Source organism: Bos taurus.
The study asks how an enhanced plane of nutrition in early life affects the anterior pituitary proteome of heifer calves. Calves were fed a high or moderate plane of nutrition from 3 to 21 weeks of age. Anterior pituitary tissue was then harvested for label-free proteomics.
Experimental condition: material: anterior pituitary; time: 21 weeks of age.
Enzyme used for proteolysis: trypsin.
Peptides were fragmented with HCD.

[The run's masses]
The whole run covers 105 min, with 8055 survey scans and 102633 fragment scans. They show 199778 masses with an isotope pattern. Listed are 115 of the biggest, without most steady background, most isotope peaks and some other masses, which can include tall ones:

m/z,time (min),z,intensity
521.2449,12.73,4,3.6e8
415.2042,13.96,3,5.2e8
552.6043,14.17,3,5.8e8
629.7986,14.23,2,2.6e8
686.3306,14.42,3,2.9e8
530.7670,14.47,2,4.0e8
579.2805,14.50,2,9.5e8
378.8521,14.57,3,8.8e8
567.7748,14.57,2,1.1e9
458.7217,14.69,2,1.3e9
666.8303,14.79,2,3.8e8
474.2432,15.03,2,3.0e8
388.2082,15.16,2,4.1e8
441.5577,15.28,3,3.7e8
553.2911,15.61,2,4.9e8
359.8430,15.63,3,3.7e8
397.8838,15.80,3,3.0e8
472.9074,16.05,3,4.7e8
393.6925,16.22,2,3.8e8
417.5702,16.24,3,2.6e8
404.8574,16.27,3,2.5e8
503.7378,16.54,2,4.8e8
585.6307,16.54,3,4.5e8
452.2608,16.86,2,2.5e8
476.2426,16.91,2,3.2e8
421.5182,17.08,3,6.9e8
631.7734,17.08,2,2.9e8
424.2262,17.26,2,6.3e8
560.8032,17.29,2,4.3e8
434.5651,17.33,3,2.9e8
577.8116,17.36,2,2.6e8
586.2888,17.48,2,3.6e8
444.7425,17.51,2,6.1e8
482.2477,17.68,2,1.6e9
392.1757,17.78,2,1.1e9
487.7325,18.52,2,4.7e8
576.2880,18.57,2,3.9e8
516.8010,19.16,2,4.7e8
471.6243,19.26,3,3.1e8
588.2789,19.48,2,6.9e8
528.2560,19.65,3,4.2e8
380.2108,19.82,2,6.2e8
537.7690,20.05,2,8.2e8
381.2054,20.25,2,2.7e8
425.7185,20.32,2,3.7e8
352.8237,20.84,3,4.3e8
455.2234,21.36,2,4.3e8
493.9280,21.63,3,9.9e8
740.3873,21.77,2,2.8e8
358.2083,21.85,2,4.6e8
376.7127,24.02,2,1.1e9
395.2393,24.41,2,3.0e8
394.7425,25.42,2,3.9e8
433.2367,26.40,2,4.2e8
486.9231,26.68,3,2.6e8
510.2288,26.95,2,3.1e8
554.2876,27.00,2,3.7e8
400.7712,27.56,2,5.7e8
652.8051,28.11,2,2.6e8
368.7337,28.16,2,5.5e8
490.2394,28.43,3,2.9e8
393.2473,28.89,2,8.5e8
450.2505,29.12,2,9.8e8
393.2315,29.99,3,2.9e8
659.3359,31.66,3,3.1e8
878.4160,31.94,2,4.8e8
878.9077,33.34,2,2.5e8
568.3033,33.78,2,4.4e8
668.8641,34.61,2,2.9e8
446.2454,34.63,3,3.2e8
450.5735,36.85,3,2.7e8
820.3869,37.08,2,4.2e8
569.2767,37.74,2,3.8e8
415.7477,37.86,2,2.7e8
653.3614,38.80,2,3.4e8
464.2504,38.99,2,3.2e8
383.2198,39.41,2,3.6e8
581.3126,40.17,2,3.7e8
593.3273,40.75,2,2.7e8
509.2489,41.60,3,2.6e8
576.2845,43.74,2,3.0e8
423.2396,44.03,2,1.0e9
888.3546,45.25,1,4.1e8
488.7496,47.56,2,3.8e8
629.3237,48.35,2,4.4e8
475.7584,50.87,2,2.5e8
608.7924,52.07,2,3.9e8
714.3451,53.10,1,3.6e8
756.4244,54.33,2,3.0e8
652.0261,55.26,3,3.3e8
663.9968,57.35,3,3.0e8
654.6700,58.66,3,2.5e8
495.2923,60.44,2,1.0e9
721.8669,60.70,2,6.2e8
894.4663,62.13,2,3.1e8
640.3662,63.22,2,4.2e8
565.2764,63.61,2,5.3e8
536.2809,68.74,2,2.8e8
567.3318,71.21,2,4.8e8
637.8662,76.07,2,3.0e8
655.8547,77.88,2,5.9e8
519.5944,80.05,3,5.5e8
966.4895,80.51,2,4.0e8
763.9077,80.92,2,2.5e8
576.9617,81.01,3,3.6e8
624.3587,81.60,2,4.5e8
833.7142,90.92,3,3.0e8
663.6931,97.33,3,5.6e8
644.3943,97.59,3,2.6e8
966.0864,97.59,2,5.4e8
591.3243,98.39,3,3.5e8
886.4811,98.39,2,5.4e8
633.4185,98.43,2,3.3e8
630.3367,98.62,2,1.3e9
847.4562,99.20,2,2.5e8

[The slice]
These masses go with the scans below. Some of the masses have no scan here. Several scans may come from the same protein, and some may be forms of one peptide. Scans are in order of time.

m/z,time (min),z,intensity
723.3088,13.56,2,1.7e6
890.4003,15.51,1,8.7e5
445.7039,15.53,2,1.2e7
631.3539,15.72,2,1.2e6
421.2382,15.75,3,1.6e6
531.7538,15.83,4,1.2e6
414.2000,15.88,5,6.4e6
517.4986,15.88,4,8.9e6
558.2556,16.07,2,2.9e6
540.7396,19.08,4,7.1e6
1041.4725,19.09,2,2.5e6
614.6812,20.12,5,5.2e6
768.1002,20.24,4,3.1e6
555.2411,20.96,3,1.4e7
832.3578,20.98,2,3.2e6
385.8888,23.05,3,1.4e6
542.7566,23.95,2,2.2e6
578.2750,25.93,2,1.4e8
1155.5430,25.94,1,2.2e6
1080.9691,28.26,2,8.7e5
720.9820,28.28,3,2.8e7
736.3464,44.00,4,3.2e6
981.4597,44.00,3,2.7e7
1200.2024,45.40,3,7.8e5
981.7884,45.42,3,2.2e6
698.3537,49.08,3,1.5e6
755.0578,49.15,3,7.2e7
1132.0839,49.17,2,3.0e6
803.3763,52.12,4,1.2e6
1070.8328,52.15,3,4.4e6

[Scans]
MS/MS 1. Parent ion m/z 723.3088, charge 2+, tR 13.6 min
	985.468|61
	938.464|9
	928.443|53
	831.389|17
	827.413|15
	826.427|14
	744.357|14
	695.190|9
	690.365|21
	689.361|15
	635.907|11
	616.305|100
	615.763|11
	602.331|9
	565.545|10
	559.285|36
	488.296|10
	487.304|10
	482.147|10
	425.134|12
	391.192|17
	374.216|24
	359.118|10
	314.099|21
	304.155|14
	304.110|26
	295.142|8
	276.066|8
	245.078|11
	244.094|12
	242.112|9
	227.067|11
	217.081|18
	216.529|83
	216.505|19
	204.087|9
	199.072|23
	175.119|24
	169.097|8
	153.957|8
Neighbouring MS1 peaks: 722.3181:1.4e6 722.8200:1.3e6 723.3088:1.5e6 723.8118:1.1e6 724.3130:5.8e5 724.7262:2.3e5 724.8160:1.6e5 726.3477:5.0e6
Labelled peaks:
internal PA 169.097
a2 217.081
b2-H2O 227.067
internal GPS 242.112
b2 245.078
a3 304.110
b3-H2O 314.099
y3 391.192
y5 559.285
y6 616.305
y7 744.357
y8 831.389
y9 928.443
y10 985.468
Top hit: EDSEGPSQGPASRE, confident

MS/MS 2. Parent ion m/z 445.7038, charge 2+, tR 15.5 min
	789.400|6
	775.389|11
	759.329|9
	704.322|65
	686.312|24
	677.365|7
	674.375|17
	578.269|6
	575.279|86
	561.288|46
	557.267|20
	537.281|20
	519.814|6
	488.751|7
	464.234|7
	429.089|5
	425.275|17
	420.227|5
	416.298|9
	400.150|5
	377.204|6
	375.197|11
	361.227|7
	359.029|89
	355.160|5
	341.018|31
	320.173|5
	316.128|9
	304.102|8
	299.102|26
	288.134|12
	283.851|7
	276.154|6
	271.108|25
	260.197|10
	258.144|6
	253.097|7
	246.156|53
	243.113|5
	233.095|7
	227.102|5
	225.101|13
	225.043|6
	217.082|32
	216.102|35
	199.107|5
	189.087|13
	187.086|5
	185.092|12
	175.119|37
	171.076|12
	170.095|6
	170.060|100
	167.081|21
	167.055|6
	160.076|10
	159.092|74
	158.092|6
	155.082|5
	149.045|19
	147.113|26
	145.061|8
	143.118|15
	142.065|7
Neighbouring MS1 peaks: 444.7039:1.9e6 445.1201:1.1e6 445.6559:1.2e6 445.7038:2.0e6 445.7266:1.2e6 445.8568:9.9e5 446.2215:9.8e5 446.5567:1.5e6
Labelled peaks:
y1-NH3 158.092
W immonium 159.092
y1 175.119
y2 246.156
a2 288.134
b2 316.128
y3 375.197
y5-H2O 557.267
y5 575.279
y6-H2O 686.312
y6 704.322
Top hit: WEEAEAR, confident
Another precursor seems to contribute: TDLPSTEK (2+, m/z 445.73): y1 147.113, b2 217.082, y2 276.154, y3 377.204, y4 464.234, y5 561.288, y6 674.375, y7 789.400

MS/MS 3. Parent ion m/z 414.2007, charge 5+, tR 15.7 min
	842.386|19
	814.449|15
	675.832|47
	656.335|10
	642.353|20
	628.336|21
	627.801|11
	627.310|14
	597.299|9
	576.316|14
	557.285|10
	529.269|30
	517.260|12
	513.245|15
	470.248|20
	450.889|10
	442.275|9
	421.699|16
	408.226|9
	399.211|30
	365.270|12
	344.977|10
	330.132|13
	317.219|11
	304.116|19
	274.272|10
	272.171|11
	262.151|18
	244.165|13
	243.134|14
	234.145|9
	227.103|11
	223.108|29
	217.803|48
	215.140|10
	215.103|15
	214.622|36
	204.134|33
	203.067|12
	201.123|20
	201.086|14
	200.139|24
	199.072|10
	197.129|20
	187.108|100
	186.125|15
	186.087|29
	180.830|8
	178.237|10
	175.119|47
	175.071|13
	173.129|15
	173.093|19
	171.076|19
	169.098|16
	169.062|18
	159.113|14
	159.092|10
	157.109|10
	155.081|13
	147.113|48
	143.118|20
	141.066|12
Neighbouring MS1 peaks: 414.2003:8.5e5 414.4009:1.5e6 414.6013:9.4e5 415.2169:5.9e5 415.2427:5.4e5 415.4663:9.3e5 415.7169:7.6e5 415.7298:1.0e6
Labelled peaks:
y1-H2O 157.109
W immonium 159.092
y1 175.119
y2 262.151
internal AEE 330.132
y3 399.211
y7(2+) 421.699
y12(3+) 450.889
y4 470.248
y11(2+) 627.310
y12(2+) 675.832
y7 842.386
Top hit: MGAEEAKPPEGKGEWAHSR, confident

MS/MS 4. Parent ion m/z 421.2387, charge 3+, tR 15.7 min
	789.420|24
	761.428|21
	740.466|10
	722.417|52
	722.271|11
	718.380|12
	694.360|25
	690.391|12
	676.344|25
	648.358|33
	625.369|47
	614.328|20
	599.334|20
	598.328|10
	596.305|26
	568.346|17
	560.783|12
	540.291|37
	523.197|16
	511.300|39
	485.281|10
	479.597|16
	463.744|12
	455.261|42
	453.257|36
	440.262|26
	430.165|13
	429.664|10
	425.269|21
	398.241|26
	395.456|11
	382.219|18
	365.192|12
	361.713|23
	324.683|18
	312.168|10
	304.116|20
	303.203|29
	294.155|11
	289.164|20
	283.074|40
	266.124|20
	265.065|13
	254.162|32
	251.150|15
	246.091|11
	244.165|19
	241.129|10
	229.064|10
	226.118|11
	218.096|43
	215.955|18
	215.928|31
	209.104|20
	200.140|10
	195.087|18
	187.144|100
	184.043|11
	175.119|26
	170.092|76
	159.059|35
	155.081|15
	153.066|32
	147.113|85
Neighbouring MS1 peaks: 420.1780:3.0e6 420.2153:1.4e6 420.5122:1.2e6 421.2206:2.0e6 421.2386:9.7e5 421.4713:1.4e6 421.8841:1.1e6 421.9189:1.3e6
Labelled peaks:
y1 147.113
y2 244.165
b2 254.162
y8(2+) 361.713
b3-NH3 365.192
b3 382.219
y4 398.241
b4 453.257
y5 455.261
b5 540.291
y6 568.346
y7 625.369
b7-H2O 676.344
b7 694.360
y8 722.417
Top hit: RPQASPGLGPGPK, confident

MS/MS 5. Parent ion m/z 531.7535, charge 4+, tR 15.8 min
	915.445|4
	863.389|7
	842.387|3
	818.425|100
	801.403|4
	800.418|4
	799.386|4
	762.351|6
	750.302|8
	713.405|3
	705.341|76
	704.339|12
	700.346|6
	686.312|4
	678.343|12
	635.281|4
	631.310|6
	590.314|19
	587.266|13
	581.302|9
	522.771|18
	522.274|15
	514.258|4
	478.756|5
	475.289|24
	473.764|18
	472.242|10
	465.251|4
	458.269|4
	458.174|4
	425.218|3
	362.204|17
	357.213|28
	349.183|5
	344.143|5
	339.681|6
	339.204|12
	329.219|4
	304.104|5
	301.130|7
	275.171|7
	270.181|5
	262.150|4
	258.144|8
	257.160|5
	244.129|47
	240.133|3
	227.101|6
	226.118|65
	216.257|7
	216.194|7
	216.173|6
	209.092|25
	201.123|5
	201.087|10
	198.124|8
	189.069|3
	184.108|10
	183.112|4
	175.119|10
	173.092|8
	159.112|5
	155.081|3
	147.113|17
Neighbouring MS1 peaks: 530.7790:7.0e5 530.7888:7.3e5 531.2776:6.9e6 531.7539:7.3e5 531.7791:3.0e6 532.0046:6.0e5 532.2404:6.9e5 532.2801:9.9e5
Labelled peaks:
y1 175.119
b2 189.069
y2 262.150
y8(2+) 514.258
y12(2+) 704.339
y7 842.387
b16(2+) 863.389
Top hit: MGAEEAKPPEGK[+57.0215]GEWAHSR, doubtful; else MGAEEAKPPEGKGEWAH[+57.0215]SR, doubtful; else MGAEEAKPPE[+57.0215]GKGEWAHSR, doubtful

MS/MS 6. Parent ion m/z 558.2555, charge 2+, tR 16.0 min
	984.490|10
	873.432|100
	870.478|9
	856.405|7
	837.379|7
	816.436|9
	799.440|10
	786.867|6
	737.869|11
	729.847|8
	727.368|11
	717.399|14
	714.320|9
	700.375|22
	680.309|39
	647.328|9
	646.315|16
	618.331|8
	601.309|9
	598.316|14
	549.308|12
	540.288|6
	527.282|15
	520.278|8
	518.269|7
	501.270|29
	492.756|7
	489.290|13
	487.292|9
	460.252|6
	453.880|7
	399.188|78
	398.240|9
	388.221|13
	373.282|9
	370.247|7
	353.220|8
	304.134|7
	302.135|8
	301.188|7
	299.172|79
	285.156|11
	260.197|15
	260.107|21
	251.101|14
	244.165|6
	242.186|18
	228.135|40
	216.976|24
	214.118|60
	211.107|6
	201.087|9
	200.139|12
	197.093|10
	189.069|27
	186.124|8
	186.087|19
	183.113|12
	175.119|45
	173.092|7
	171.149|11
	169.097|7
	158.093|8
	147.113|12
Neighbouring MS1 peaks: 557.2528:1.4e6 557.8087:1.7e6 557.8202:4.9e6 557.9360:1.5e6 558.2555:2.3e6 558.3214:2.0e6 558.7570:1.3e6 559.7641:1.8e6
Labelled peaks:
b2 189.069
b3 260.107
y3 302.135
y4 399.188
y5 527.282
y6 598.316
y7 727.368
y8 856.405
Top hit: MGAEEAKPPEG, confident

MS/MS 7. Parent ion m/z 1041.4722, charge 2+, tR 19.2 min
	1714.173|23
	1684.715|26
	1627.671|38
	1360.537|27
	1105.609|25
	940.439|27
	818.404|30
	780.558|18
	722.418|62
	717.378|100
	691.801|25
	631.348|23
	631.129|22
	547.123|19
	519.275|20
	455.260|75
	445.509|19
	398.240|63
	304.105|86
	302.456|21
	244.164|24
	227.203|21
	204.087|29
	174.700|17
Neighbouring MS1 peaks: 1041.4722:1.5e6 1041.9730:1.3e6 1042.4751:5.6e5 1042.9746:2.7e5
Against scan 4, the neutral mass is about 820.24 Da heavier. Shared peaks include that scan's y2, y4, y5 and y8. Moved by the same mass: that scan's b5 to 1360.537 (b13 here).
Labelled peaks:
y2 244.164
y4 398.240
y5 455.260
y13(2+) 631.348
y15(2+) 717.378
y8 722.418
y17(2+) 818.404
y19(2+) 940.439
y12 1105.609
b13 1360.537
b16 1627.671
b17 1684.715
Top hit: SDEDSDGDRPQASPGLGPGPK, fairly confident

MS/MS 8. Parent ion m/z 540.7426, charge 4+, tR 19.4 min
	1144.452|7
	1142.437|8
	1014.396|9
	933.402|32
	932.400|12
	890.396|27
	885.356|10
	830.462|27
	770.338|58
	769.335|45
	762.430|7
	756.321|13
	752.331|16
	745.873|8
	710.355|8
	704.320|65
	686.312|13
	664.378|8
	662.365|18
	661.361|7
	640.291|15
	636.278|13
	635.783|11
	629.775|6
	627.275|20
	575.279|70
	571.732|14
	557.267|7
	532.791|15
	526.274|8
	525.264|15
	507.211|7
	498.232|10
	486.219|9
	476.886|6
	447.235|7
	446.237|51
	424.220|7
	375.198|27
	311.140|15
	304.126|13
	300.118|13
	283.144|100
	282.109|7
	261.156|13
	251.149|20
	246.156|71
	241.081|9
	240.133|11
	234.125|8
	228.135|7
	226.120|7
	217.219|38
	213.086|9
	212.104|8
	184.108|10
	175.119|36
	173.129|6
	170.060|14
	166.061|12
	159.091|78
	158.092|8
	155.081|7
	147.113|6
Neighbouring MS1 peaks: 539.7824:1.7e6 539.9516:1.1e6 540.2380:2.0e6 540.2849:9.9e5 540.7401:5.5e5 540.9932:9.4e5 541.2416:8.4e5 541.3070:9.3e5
Labelled peaks:
y1-NH3 158.092
W immonium 159.091
y1 175.119
b2-H2O 212.104
b2-NH3 213.086
internal EE[-18.0106] 241.081
y2 246.156
y3 375.198
y4 446.237
b11(3+) 486.219
b4-NH3 498.232
b8(2+) 507.211
y5-H2O 557.267
b9(2+) 571.732
y5 575.279
b5-NH3 627.275
b10(2+) 635.783
y6-H2O 686.312
y6 704.320
b6-NH3 756.321
b7-NH3 885.356
y7 890.396
Top hit: QTEREEEE[-18.0106]EKWEEAEAR, tentative; else QTEREEEEE[-18.0106]KWEEAEAR, doubtful; else QTEREEE[-18.0106]EEKWEEAEAR, doubtful

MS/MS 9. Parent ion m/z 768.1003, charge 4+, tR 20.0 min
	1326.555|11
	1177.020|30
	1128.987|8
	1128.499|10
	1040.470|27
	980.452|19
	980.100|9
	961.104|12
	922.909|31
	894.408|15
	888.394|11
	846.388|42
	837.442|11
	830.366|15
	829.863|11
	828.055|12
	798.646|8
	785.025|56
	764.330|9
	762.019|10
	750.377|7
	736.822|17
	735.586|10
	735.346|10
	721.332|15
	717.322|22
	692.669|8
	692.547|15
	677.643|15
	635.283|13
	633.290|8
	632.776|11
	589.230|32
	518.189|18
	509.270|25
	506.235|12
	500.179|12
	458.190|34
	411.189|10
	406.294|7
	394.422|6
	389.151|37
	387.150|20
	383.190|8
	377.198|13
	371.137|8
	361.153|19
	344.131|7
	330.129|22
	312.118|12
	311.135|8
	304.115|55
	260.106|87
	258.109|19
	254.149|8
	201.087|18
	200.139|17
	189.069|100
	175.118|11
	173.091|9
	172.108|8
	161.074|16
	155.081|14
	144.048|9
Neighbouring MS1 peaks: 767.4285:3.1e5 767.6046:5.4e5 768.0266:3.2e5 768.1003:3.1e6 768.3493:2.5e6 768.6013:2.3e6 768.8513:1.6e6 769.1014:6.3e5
Relative to scan 3, this peptide measures about 1002.40 Da heavier. Shared peaks include scan 3's y1. Moved by the same mass, divided by the ion's charge: scan 3's y7(2+) to 922.909 (y15(2+) here), y11(2+) to 1128.499 (y19(2+) here), y12(2+) to 1177.020 (y20(2+) here), y12(3+) to 785.025 (y20(3+) here).
Labelled peaks:
a2 161.074
internal AE-CO 173.091
y1 175.118
b2 189.069
internal AK 200.139
internal AE 201.087
internal QE 258.109
b3 260.106
internal AEE-H2O 312.118
internal AEE 330.129
a4 361.153
b4-H2O 371.137
y3 377.198
internal QEE 387.150
b4 389.151
b5-H2O 500.179
y4 506.235
internal PPEGK 509.270
b5 518.189
b6 589.230
y10(2+) 632.776
b13-NH3(2+) 633.290
y5 635.283
b7 717.322
y12(2+) 736.822
y6 764.330
y20(3+) 785.025
y13(2+) 829.863
y13(2+)+i 830.366
y14(2+) 894.408
y15(2+) 922.909
y25(3+) 961.104
y26(3+) 980.100
b10 1040.470
y19(2+) 1128.499
y20(2+) 1177.020
Top hit: MGAEEAKPPEGKGEWAHSRQEEEEMAR, confident

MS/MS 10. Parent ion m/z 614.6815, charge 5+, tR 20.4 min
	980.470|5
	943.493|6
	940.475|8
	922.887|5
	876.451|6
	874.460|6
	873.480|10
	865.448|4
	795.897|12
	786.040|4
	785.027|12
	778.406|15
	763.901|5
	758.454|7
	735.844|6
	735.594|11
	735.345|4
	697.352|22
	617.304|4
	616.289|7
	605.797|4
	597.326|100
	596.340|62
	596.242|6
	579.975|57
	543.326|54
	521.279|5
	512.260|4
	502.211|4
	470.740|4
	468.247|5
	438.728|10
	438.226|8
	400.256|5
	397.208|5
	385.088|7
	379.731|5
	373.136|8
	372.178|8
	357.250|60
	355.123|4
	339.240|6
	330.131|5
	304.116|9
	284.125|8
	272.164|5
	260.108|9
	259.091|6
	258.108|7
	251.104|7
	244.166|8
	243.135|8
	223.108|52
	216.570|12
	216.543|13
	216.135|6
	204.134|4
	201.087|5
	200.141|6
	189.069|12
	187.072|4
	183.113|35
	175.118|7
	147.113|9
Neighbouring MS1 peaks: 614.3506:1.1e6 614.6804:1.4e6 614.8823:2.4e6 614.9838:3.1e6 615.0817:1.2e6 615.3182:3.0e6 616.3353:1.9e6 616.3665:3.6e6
The same neutral mass as scan 9, at another charge and at about the same time. Recurring here: that scan's b2, b3, y1 and y20(3+).
Labelled peaks:
y1 175.118
b2 189.069
b3 260.108
y8-H2O(2+) 502.211
y20(3+) 785.027
y15(2+) 922.887
Top hit: MGAEEAKPPEGKGEWAHSRQEEEEMAR, tentative

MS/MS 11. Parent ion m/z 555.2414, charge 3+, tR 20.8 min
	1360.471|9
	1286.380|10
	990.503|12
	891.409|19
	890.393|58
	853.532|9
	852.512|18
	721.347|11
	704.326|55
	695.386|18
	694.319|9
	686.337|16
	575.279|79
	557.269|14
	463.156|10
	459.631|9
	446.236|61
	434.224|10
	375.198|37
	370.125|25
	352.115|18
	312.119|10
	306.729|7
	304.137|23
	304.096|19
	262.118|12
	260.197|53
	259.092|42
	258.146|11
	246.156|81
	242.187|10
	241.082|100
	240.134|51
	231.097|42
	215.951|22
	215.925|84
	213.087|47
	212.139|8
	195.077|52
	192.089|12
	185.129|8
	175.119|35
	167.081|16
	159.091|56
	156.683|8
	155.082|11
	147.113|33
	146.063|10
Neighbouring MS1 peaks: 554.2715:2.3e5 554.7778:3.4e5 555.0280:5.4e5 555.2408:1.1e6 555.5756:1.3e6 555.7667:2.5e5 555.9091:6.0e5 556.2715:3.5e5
Compared with scan 2, the neutral mass is about 773.31 Da heavier. The peaks in common include scan 2's y1, y2, y3, y5 and y6.
Labelled peaks:
W immonium 159.091
y1 175.119
a2 231.097
internal EK-H2O 240.134
b2-H2O 241.082
y2 246.156
internal EK 258.146
b2 259.092
b3-H2O 370.125
y3 375.198
y4 446.236
y5-H2O 557.269
y5 575.279
y6 704.326
y7 890.393
Top hit: EEEEEKWEEAEAR, confident

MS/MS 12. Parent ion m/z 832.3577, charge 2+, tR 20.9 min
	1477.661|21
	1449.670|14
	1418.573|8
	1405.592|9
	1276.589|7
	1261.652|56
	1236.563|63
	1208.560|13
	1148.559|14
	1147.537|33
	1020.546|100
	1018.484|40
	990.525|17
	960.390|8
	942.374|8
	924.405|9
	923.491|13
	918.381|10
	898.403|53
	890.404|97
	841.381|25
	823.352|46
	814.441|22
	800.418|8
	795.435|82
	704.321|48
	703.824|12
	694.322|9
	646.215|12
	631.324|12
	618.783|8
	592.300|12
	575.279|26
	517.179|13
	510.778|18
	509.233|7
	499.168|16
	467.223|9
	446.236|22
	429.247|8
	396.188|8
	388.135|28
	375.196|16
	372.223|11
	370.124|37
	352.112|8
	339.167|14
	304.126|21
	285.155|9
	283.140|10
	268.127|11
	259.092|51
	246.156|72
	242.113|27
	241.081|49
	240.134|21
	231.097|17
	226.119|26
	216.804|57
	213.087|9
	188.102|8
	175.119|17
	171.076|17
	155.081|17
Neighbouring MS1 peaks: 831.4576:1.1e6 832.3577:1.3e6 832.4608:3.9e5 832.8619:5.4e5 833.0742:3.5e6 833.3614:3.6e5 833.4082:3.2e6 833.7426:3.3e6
The same neutral mass as scan 11, in a different charge state and at about the same time. Shared peaks include that scan's b2, y1, y2, y3, y4, y5, y6 and y7.
Labelled peaks:
y1 175.119
a2 231.097
b2-H2O 241.081
y2 246.156
b2 259.092
b3-H2O 370.124
y3 375.196
b3 388.135
y4 446.236
b4-H2O 499.168
b4 517.179
y5 575.279
b5 646.215
y11-H2O(2+) 694.322
y6 704.321
p-H2O(2+) 823.352
y7 890.404
b7-H2O 942.374
b7 960.390
y8 1018.484
y9 1147.537
y10 1276.589
b11 1418.573
Top hit: EEEEEKWEEAEAR, confident

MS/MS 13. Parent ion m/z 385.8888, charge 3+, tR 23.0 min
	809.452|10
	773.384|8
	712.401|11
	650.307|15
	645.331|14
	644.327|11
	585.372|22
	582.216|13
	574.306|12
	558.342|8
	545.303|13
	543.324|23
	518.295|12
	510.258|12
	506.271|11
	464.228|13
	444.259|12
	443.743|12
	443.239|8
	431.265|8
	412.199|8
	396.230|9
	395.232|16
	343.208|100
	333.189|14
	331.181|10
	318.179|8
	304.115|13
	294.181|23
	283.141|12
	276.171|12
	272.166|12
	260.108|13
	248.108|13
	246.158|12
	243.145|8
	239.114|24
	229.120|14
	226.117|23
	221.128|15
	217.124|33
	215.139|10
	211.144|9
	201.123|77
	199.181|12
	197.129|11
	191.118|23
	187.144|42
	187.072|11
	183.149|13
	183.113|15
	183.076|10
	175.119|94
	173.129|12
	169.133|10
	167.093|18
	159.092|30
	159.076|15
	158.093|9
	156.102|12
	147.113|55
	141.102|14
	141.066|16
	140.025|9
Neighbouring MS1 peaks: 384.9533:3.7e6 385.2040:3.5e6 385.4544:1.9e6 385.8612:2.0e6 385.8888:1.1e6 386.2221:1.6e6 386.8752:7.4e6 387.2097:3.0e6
Labelled peaks:
y1 147.113
a2 191.118
y2-H2O 243.145
y3 318.179
y8-H2O(2+) 396.230
y4 431.265
b4 444.259
y5 518.295
y7 712.401
y8 809.452
Top hit: AFKPPPSLGNK, fairly confident

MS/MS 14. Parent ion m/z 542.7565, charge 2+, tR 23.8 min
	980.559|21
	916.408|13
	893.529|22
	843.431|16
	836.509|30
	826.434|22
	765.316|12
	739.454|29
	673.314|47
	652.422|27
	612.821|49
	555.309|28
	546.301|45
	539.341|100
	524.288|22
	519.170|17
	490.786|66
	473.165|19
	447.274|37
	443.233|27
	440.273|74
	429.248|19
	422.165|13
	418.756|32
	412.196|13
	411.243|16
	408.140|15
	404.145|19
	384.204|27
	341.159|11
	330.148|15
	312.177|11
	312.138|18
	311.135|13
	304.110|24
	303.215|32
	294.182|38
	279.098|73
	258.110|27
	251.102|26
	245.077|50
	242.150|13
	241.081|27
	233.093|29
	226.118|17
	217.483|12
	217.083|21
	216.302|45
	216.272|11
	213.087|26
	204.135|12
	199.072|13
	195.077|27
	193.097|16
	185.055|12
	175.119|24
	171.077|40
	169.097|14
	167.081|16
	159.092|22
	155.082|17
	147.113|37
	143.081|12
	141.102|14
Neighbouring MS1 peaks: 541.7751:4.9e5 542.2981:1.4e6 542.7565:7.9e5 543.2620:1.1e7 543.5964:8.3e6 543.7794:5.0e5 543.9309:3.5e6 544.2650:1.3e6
Labelled peaks:
a2 141.102
y1 147.113
W immonium 159.092
b2 169.097
y2 204.135
b3 226.118
a4 384.204
b4 412.196
y7 673.314
y9 916.408
Top hit: APGWPEDGAGK, tentative

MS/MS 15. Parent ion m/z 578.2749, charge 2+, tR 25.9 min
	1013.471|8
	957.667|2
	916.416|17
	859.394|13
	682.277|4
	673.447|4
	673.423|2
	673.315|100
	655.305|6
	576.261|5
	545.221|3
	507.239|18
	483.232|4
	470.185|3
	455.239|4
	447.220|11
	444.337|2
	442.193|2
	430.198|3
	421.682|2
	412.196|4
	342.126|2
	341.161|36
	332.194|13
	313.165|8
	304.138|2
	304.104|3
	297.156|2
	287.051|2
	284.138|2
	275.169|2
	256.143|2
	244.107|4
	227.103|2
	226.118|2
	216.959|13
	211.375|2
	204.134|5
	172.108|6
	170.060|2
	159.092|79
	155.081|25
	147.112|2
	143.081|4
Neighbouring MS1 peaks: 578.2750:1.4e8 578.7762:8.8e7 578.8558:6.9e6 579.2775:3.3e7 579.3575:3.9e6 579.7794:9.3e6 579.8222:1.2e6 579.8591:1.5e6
Labelled peaks:
b2 143.081
y1 147.112
internal PG 155.081
W immonium 159.092
y2 204.134
internal APG 226.118
internal PE 227.103
internal GW 244.107
internal WP-CO 256.143
y3 275.169
internal WP 284.138
b4 297.156
y4 332.194
internal PGW 341.161
internal APGW 412.196
y8-NH3(2+) 421.682
y8(2+) 430.198
y5 447.220
a5 455.239
internal PEDGA 470.185
b5 483.232
y10(2+) 507.239
y6 576.261
y7-H2O 655.305
y7 673.315
y8 859.394
y9 916.416
y10 1013.471
Top hit: AAPGWPEDGAGK, confident

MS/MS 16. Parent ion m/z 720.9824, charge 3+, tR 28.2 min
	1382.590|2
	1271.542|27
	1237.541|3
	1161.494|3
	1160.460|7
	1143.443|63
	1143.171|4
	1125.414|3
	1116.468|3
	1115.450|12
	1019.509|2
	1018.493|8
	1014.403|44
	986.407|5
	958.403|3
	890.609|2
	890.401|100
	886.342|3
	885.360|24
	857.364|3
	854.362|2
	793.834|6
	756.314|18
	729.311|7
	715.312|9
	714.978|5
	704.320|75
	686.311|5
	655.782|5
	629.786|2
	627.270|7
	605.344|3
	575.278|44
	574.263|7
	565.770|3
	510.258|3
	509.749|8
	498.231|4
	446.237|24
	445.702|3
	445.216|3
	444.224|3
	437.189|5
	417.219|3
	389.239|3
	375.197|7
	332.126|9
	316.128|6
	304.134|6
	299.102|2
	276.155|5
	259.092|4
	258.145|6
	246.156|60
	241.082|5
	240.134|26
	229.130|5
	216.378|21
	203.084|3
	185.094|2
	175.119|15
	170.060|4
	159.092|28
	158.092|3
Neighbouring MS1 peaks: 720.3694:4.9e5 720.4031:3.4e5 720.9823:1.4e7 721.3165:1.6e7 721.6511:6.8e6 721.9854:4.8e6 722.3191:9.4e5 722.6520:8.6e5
Relative to scan 11, the neutral mass is about 497.22 Da heavier. The peaks in common include scan 11's y1, y2, y3, y4, y5, y6 and y7. Shifted by that mass: scan 11's b2 to 756.314 (b6 here).
Labelled peaks:
y1-NH3 158.092
W immonium 159.092
y1 175.119
a2 185.094
y2-NH3 229.130
internal EK-H2O 240.134
internal EE-H2O 241.082
y2 246.156
internal EK 258.145
internal EE 259.092
internal WE 316.128
y3 375.197
y7-NH3(2+) 437.189
internal EKW 444.224
y7(2+) 445.702
y4 446.237
b4 498.231
y8(2+) 509.749
y5 575.278
b5 627.270
y10-H2O(2+) 629.786
y6-H2O 686.311
y6 704.320
p-H2O(3+) 714.978
p-NH3(3+) 715.312
b11(2+) 729.311
b6 756.314
b12(2+) 793.834
a7 857.364
b7 885.360
y7 890.401
b15(2+) 958.403
a8 986.407
b8 1014.403
y8 1018.493
a9 1115.450
b9 1143.443
b10 1271.542
Top hit: [-17.0265]-QTEREEEEEKWEEAEAR, confident

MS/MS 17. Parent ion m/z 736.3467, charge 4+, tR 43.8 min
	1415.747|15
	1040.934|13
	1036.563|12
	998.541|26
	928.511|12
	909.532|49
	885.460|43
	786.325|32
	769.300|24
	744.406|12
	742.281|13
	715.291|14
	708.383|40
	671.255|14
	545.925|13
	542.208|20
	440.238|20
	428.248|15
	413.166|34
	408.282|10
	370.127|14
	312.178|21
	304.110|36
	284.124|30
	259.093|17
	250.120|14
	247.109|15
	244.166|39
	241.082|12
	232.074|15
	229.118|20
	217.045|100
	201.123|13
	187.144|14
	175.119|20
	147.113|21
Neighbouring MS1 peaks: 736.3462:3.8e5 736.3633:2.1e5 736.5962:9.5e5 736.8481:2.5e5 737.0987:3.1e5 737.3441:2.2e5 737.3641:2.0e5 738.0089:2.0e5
Labelled peaks:
y1 147.113
a2 201.123
b2 229.118
y2 244.166
internal PGE 284.124
internal PGEE 413.166
y4 428.248
y13(3+) 440.238
internal PGEEE 542.208
internal PGEEEE 671.255
y14(2+) 708.383
b6 715.291
b7-NH3 769.300
b7 786.325
y9 909.532
y14 1415.747
Top hit: VEEDNQAPGEEEEAPSNAHPLASLPSPK, fairly confident

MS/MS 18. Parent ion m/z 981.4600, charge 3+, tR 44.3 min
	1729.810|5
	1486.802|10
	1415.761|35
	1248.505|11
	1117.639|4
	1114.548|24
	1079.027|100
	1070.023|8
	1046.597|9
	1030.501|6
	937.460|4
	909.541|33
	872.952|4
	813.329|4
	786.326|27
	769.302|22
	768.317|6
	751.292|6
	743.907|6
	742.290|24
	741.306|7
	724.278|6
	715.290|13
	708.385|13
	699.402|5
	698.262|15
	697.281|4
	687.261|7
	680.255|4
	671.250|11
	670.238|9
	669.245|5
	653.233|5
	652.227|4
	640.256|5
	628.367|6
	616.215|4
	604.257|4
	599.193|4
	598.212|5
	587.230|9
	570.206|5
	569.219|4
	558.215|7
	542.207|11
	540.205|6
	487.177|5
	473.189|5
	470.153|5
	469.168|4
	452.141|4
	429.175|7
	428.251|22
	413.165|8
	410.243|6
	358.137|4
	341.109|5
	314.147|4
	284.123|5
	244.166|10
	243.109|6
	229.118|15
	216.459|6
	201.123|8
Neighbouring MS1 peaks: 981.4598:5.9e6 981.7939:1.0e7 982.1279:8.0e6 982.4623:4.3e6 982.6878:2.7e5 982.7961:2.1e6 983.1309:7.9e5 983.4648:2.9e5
Same neutral mass as scan 17, in a different charge state. Recurring here: scan 17's b2, b6, b7, y2, y4, y9, y14 and y14(2+).
Labelled peaks:
a2 201.123
b2 229.118
internal NQ 243.109
y2 244.166
internal PGE 284.123
internal NQA 314.147
internal DNQ 358.137
y4-H2O 410.243
internal PGEE 413.165
y4 428.251
internal DNQA 429.175
b4 473.189
internal EDNQ 487.177
internal PGEEE 542.207
b5-H2O 569.219
b5-NH3 570.206
b5 587.230
y6 628.367
internal PGEEEE 671.250
b6-H2O 697.281
b6-NH3 698.262
y7 699.402
y14(2+) 708.385
b6 715.290
y15(2+) 743.907
b7-H2O 768.317
b7-NH3 769.302
b7 786.326
y17(2+) 872.952
y9 909.541
y18(2+) 937.460
y20(2+) 1030.501
y10 1046.597
y21-H2O(2+) 1070.023
y21(2+) 1079.027
y22(2+) 1114.548
y11 1117.639
y14 1415.761
y15 1486.802
Top hit: VEEDNQAPGEEEEAPSNAHPLASLPSPK, confident

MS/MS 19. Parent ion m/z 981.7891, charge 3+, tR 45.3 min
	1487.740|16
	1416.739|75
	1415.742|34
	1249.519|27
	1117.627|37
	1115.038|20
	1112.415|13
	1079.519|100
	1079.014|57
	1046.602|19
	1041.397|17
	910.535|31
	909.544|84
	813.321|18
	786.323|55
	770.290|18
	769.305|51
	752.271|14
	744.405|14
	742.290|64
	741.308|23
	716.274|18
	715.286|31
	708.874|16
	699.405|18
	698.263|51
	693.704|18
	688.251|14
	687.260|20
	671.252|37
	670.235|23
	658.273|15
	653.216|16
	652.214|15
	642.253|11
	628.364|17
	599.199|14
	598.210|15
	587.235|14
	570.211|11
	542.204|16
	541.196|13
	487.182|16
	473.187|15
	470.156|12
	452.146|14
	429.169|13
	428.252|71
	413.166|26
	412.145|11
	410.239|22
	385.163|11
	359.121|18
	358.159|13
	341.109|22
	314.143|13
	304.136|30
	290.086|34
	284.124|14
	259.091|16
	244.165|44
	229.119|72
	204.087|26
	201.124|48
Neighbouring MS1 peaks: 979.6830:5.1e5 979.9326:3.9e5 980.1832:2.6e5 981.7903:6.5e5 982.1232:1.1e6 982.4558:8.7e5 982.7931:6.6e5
Relative to scan 18, this peptide measures about 0.99 Da heavier. The peaks in common include scan 18's b7, y2, y4, y6, y7, y9, y10 and y11. Shifted by that mass, divided by the ion's charge: scan 18's y14 to 1416.739, y14(2+) to 708.874, y15(2+) to 744.405, y21(2+) to 1079.519, y22(2+) to 1115.038.
Labelled peaks:
a2 201.124
b2 229.119
y2 244.165
internal EE 259.091
internal PGE 284.124
internal NQA 314.143
internal EDN-H2O 341.109
b3 358.159
internal EDN 359.121
y4-H2O 410.239
internal PGEE 413.166
y4 428.252
b4 473.187
internal EDNQ 487.182
b5-NH3 570.211
b5 587.235
y6 628.364
internal PGEEEE 671.252
b6-NH3 698.263
y7 699.405
y14(2+) 708.874
b6 715.286
y15(2+) 744.405
b7-NH3 769.305
b7 786.323
y9 909.544
y10 1046.602
y21(2+) 1079.519
y22(2+) 1115.038
y11 1117.627
y14 1416.739
Top hit: VEEDNQAPGEEEEAPSN[+0.9840]AHPLASLPSPK, fairly confident

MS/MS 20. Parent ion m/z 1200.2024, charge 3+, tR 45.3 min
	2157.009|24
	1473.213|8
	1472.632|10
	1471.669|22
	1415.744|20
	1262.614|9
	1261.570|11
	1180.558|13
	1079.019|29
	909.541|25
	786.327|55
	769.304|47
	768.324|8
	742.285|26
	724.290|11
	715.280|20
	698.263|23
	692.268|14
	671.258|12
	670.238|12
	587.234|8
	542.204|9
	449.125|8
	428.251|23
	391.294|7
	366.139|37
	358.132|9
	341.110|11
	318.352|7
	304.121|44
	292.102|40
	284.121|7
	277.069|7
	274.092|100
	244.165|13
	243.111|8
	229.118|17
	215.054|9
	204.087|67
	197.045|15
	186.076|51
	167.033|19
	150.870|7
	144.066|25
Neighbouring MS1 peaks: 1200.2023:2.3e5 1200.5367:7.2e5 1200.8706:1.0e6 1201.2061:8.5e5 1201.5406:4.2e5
Labelled peaks: none
Top hit: no confident match

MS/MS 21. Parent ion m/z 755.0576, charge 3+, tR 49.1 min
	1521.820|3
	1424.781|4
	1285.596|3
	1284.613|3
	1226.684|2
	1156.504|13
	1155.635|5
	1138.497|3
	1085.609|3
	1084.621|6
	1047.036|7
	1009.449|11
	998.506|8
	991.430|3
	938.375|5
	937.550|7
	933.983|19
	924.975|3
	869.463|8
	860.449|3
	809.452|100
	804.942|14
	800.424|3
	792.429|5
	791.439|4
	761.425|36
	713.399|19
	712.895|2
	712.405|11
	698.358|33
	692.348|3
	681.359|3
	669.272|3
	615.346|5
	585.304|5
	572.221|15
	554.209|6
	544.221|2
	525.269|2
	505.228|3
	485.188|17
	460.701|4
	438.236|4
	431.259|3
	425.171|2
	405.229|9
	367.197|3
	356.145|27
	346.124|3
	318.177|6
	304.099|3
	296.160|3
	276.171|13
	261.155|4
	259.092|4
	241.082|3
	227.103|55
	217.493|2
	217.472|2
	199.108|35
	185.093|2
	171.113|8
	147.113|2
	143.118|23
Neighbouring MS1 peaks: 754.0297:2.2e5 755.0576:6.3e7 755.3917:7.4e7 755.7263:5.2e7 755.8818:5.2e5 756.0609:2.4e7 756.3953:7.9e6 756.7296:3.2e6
Relative to scan 13, the neutral mass is about 1107.51 Da heavier. Shared peaks include that scan's y1, y3, y4, y7 and y8.
Labelled peaks:
a2 143.118
y1 147.113
b2 171.113
internal SP 185.093
internal PT 199.108
internal PE 227.103
internal EE-H2O 241.082
internal EE 259.092
y2 261.155
internal FK 276.171
internal PPT 296.160
y3 318.177
internal EES 346.124
internal PEE 356.145
internal PPTA 367.197
y8(2+) 405.229
y4 431.259
internal PPTAA 438.236
internal PEEE 485.188
internal PEEES 572.221
internal PPTAAF 585.304
y6 615.346
internal PEEESP 669.272
y20(3+) 698.358
y7 712.405
y14(2+) 712.895
y15(2+) 761.425
y8-H2O 791.439
y8-NH3 792.429
y16(2+) 804.942
y8 809.452
y17-H2O(2+) 860.449
y17(2+) 869.463
y18-H2O(2+) 924.975
y18(2+) 933.983
y9 937.550
y19(2+) 998.506
y20(2+) 1047.036
y10 1084.621
y12 1226.684
y14 1424.781
Top hit: AVPEEESPPTAAFKPPPSLGNK, confident

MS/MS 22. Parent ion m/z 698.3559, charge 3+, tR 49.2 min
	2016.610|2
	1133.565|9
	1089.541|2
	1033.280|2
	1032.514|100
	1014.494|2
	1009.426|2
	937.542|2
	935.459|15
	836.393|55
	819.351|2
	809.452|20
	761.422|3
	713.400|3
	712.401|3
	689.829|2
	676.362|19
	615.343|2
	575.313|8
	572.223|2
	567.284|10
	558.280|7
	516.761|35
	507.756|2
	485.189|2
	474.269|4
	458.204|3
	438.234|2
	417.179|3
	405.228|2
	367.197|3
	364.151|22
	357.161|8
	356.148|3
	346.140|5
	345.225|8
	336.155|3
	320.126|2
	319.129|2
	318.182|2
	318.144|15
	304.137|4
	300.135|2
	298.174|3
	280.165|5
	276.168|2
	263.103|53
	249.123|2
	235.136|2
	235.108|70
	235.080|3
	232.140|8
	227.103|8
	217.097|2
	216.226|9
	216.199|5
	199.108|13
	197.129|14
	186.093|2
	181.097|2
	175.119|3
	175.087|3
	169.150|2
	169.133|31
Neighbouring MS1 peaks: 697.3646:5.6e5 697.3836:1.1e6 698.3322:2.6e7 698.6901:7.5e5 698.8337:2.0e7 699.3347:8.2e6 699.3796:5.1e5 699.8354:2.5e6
Compared with scan 21, this peptide measures about 170.11 Da lighter. The peaks in common include that scan's y3, y6, y7, y8, y8(2+), y9 and y15(2+).
Labelled peaks:
a2 199.108
b2 227.103
y3 318.182
b3 356.148
y8(2+) 405.228
b4 485.189
b5 572.223
y6 615.343
y7 712.401
y15(2+) 761.422
y8 809.452
y9 937.542
Top hit: PEEESPPTAAFKPPPSLGNK, fairly confident

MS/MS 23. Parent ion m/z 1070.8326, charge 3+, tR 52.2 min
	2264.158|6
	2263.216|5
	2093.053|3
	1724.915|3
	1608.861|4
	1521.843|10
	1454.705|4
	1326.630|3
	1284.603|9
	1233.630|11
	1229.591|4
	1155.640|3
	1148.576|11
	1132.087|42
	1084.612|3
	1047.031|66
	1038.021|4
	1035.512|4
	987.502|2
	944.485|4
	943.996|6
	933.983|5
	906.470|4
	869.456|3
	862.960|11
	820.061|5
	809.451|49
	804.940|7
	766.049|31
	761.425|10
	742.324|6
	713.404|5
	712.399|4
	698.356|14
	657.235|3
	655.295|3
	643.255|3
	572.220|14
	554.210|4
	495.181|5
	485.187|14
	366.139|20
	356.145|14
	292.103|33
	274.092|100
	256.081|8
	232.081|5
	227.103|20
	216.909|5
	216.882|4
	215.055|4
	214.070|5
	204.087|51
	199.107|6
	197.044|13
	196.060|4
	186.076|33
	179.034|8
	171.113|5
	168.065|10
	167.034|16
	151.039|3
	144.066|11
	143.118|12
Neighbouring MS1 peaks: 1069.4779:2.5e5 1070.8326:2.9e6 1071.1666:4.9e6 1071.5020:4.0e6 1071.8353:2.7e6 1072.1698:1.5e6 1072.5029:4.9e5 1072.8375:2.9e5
Labelled peaks:
a2 143.118
oxonium HexNAc fragment 144.066
oxonium HexNAc-2H2O 168.065
b2 171.113
oxonium HexNAc-H2O 186.076
internal PT 199.107
oxonium HexNAc 204.087
internal PE 227.103
oxonium NeuAc-H2O 274.092
oxonium NeuAc 292.103
internal PEE 356.145
oxonium HexHexNAc 366.139
internal PEEE 485.187
internal PEEES 572.220
b6 655.295
oxonium HexHexNAcNeuAc 657.235
y20(3+) 698.356
y7 712.399
b7 742.324
y15(2+) 761.425
y16(2+) 804.940
y8 809.451
y17(2+) 869.456
y18(2+) 933.983
y20-H2O(2+) 1038.021
y20(2+) 1047.031
y10 1084.612
Y0(2+) 1132.087
y11 1155.640
Y1(2+) 1233.630
b13 1326.630
b14 1454.705
y15 1521.843
y16 1608.861
y20 2093.053
Top hit: AVPEEESPPTAAFKPPPSLGNK plus O-linked sugar of composition HexNAc1Hex1NeuAc2 (+947.323 Da), site not determined, fairly confident

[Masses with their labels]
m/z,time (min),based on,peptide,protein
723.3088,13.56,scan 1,EDSEGPSQGPASRE,CHGA
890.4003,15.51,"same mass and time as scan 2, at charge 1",WEEAEAR,CHGA
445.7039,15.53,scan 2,WEEAEAR,CHGA
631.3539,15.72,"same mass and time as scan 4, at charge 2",RPQASPGLGPGPK,CHGA
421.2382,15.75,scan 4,RPQASPGLGPGPK,CHGA
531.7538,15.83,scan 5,MGAEEAKPPEGK[+57.0215]GEWAHSR (only a guess),"CHGA, if the peptide is right"
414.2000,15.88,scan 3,MGAEEAKPPEGKGEWAHSR,CHGA
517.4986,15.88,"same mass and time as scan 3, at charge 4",MGAEEAKPPEGKGEWAHSR,CHGA
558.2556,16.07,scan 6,MGAEEAKPPEG,CHGA
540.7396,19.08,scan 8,QTEREEEE[-18.0106]EKWEEAEAR (site uncertain),CHGA
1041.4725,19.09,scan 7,SDEDSDGDRPQASPGLGPGPK,CHGA
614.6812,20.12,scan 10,MGAEEAKPPEGKGEWAHSRQEEEEMAR (uncertain),"CHGA, if the peptide is right"
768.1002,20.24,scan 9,MGAEEAKPPEGKGEWAHSRQEEEEMAR,CHGA
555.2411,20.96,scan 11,EEEEEKWEEAEAR,CHGA
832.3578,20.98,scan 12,EEEEEKWEEAEAR,CHGA
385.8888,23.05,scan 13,AFKPPPSLGNK,CHGA
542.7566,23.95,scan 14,APGWPEDGAGK (uncertain),"CHGA, if the peptide is right"
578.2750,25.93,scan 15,AAPGWPEDGAGK,CHGA
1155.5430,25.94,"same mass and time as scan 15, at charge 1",AAPGWPEDGAGK,CHGA
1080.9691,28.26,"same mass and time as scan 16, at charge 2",[-17.0265]-QTEREEEEEKWEEAEAR,CHGA
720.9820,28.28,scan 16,[-17.0265]-QTEREEEEEKWEEAEAR,CHGA
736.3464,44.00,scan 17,VEEDNQAPGEEEEAPSNAHPLASLPSPK,CHGA
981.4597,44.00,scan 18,VEEDNQAPGEEEEAPSNAHPLASLPSPK,CHGA
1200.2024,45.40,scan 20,unlabelled,-
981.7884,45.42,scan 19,VEEDNQAPGEEEEAPSN[+0.9840]AHPLASLPSPK,CHGA
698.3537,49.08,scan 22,PEEESPPTAAFKPPPSLGNK,CHGA
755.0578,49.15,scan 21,AVPEEESPPTAAFKPPPSLGNK,CHGA
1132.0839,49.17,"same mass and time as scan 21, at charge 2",AVPEEESPPTAAFKPPPSLGNK,CHGA
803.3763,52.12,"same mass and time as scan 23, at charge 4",AVPEEESPPTAAFKPPPSLGNK with O-linked sugar of composition HexNAc1Hex1NeuAc2 (+947.323 Da); the site is not settled,CHGA
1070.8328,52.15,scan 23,AVPEEESPPTAAFKPPPSLGNK + O-linked sugar of composition HexNAc1Hex1NeuAc2 (+947.323 Da) (site open),CHGA

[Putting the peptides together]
- Scans 1, 2, 3, 4, 6, 7, 8, 9, 11, 12, 13, 15, 16, 17, 18, 19, 21, 22 and 23: 14 peptides of Chromogranin-A (CHGA, P05059). These scans cover residues 142-190, 198-211, 221-237, 240-261 and 266-304 of its 449 residues. Scans 5, 10 and 14 may belong here too.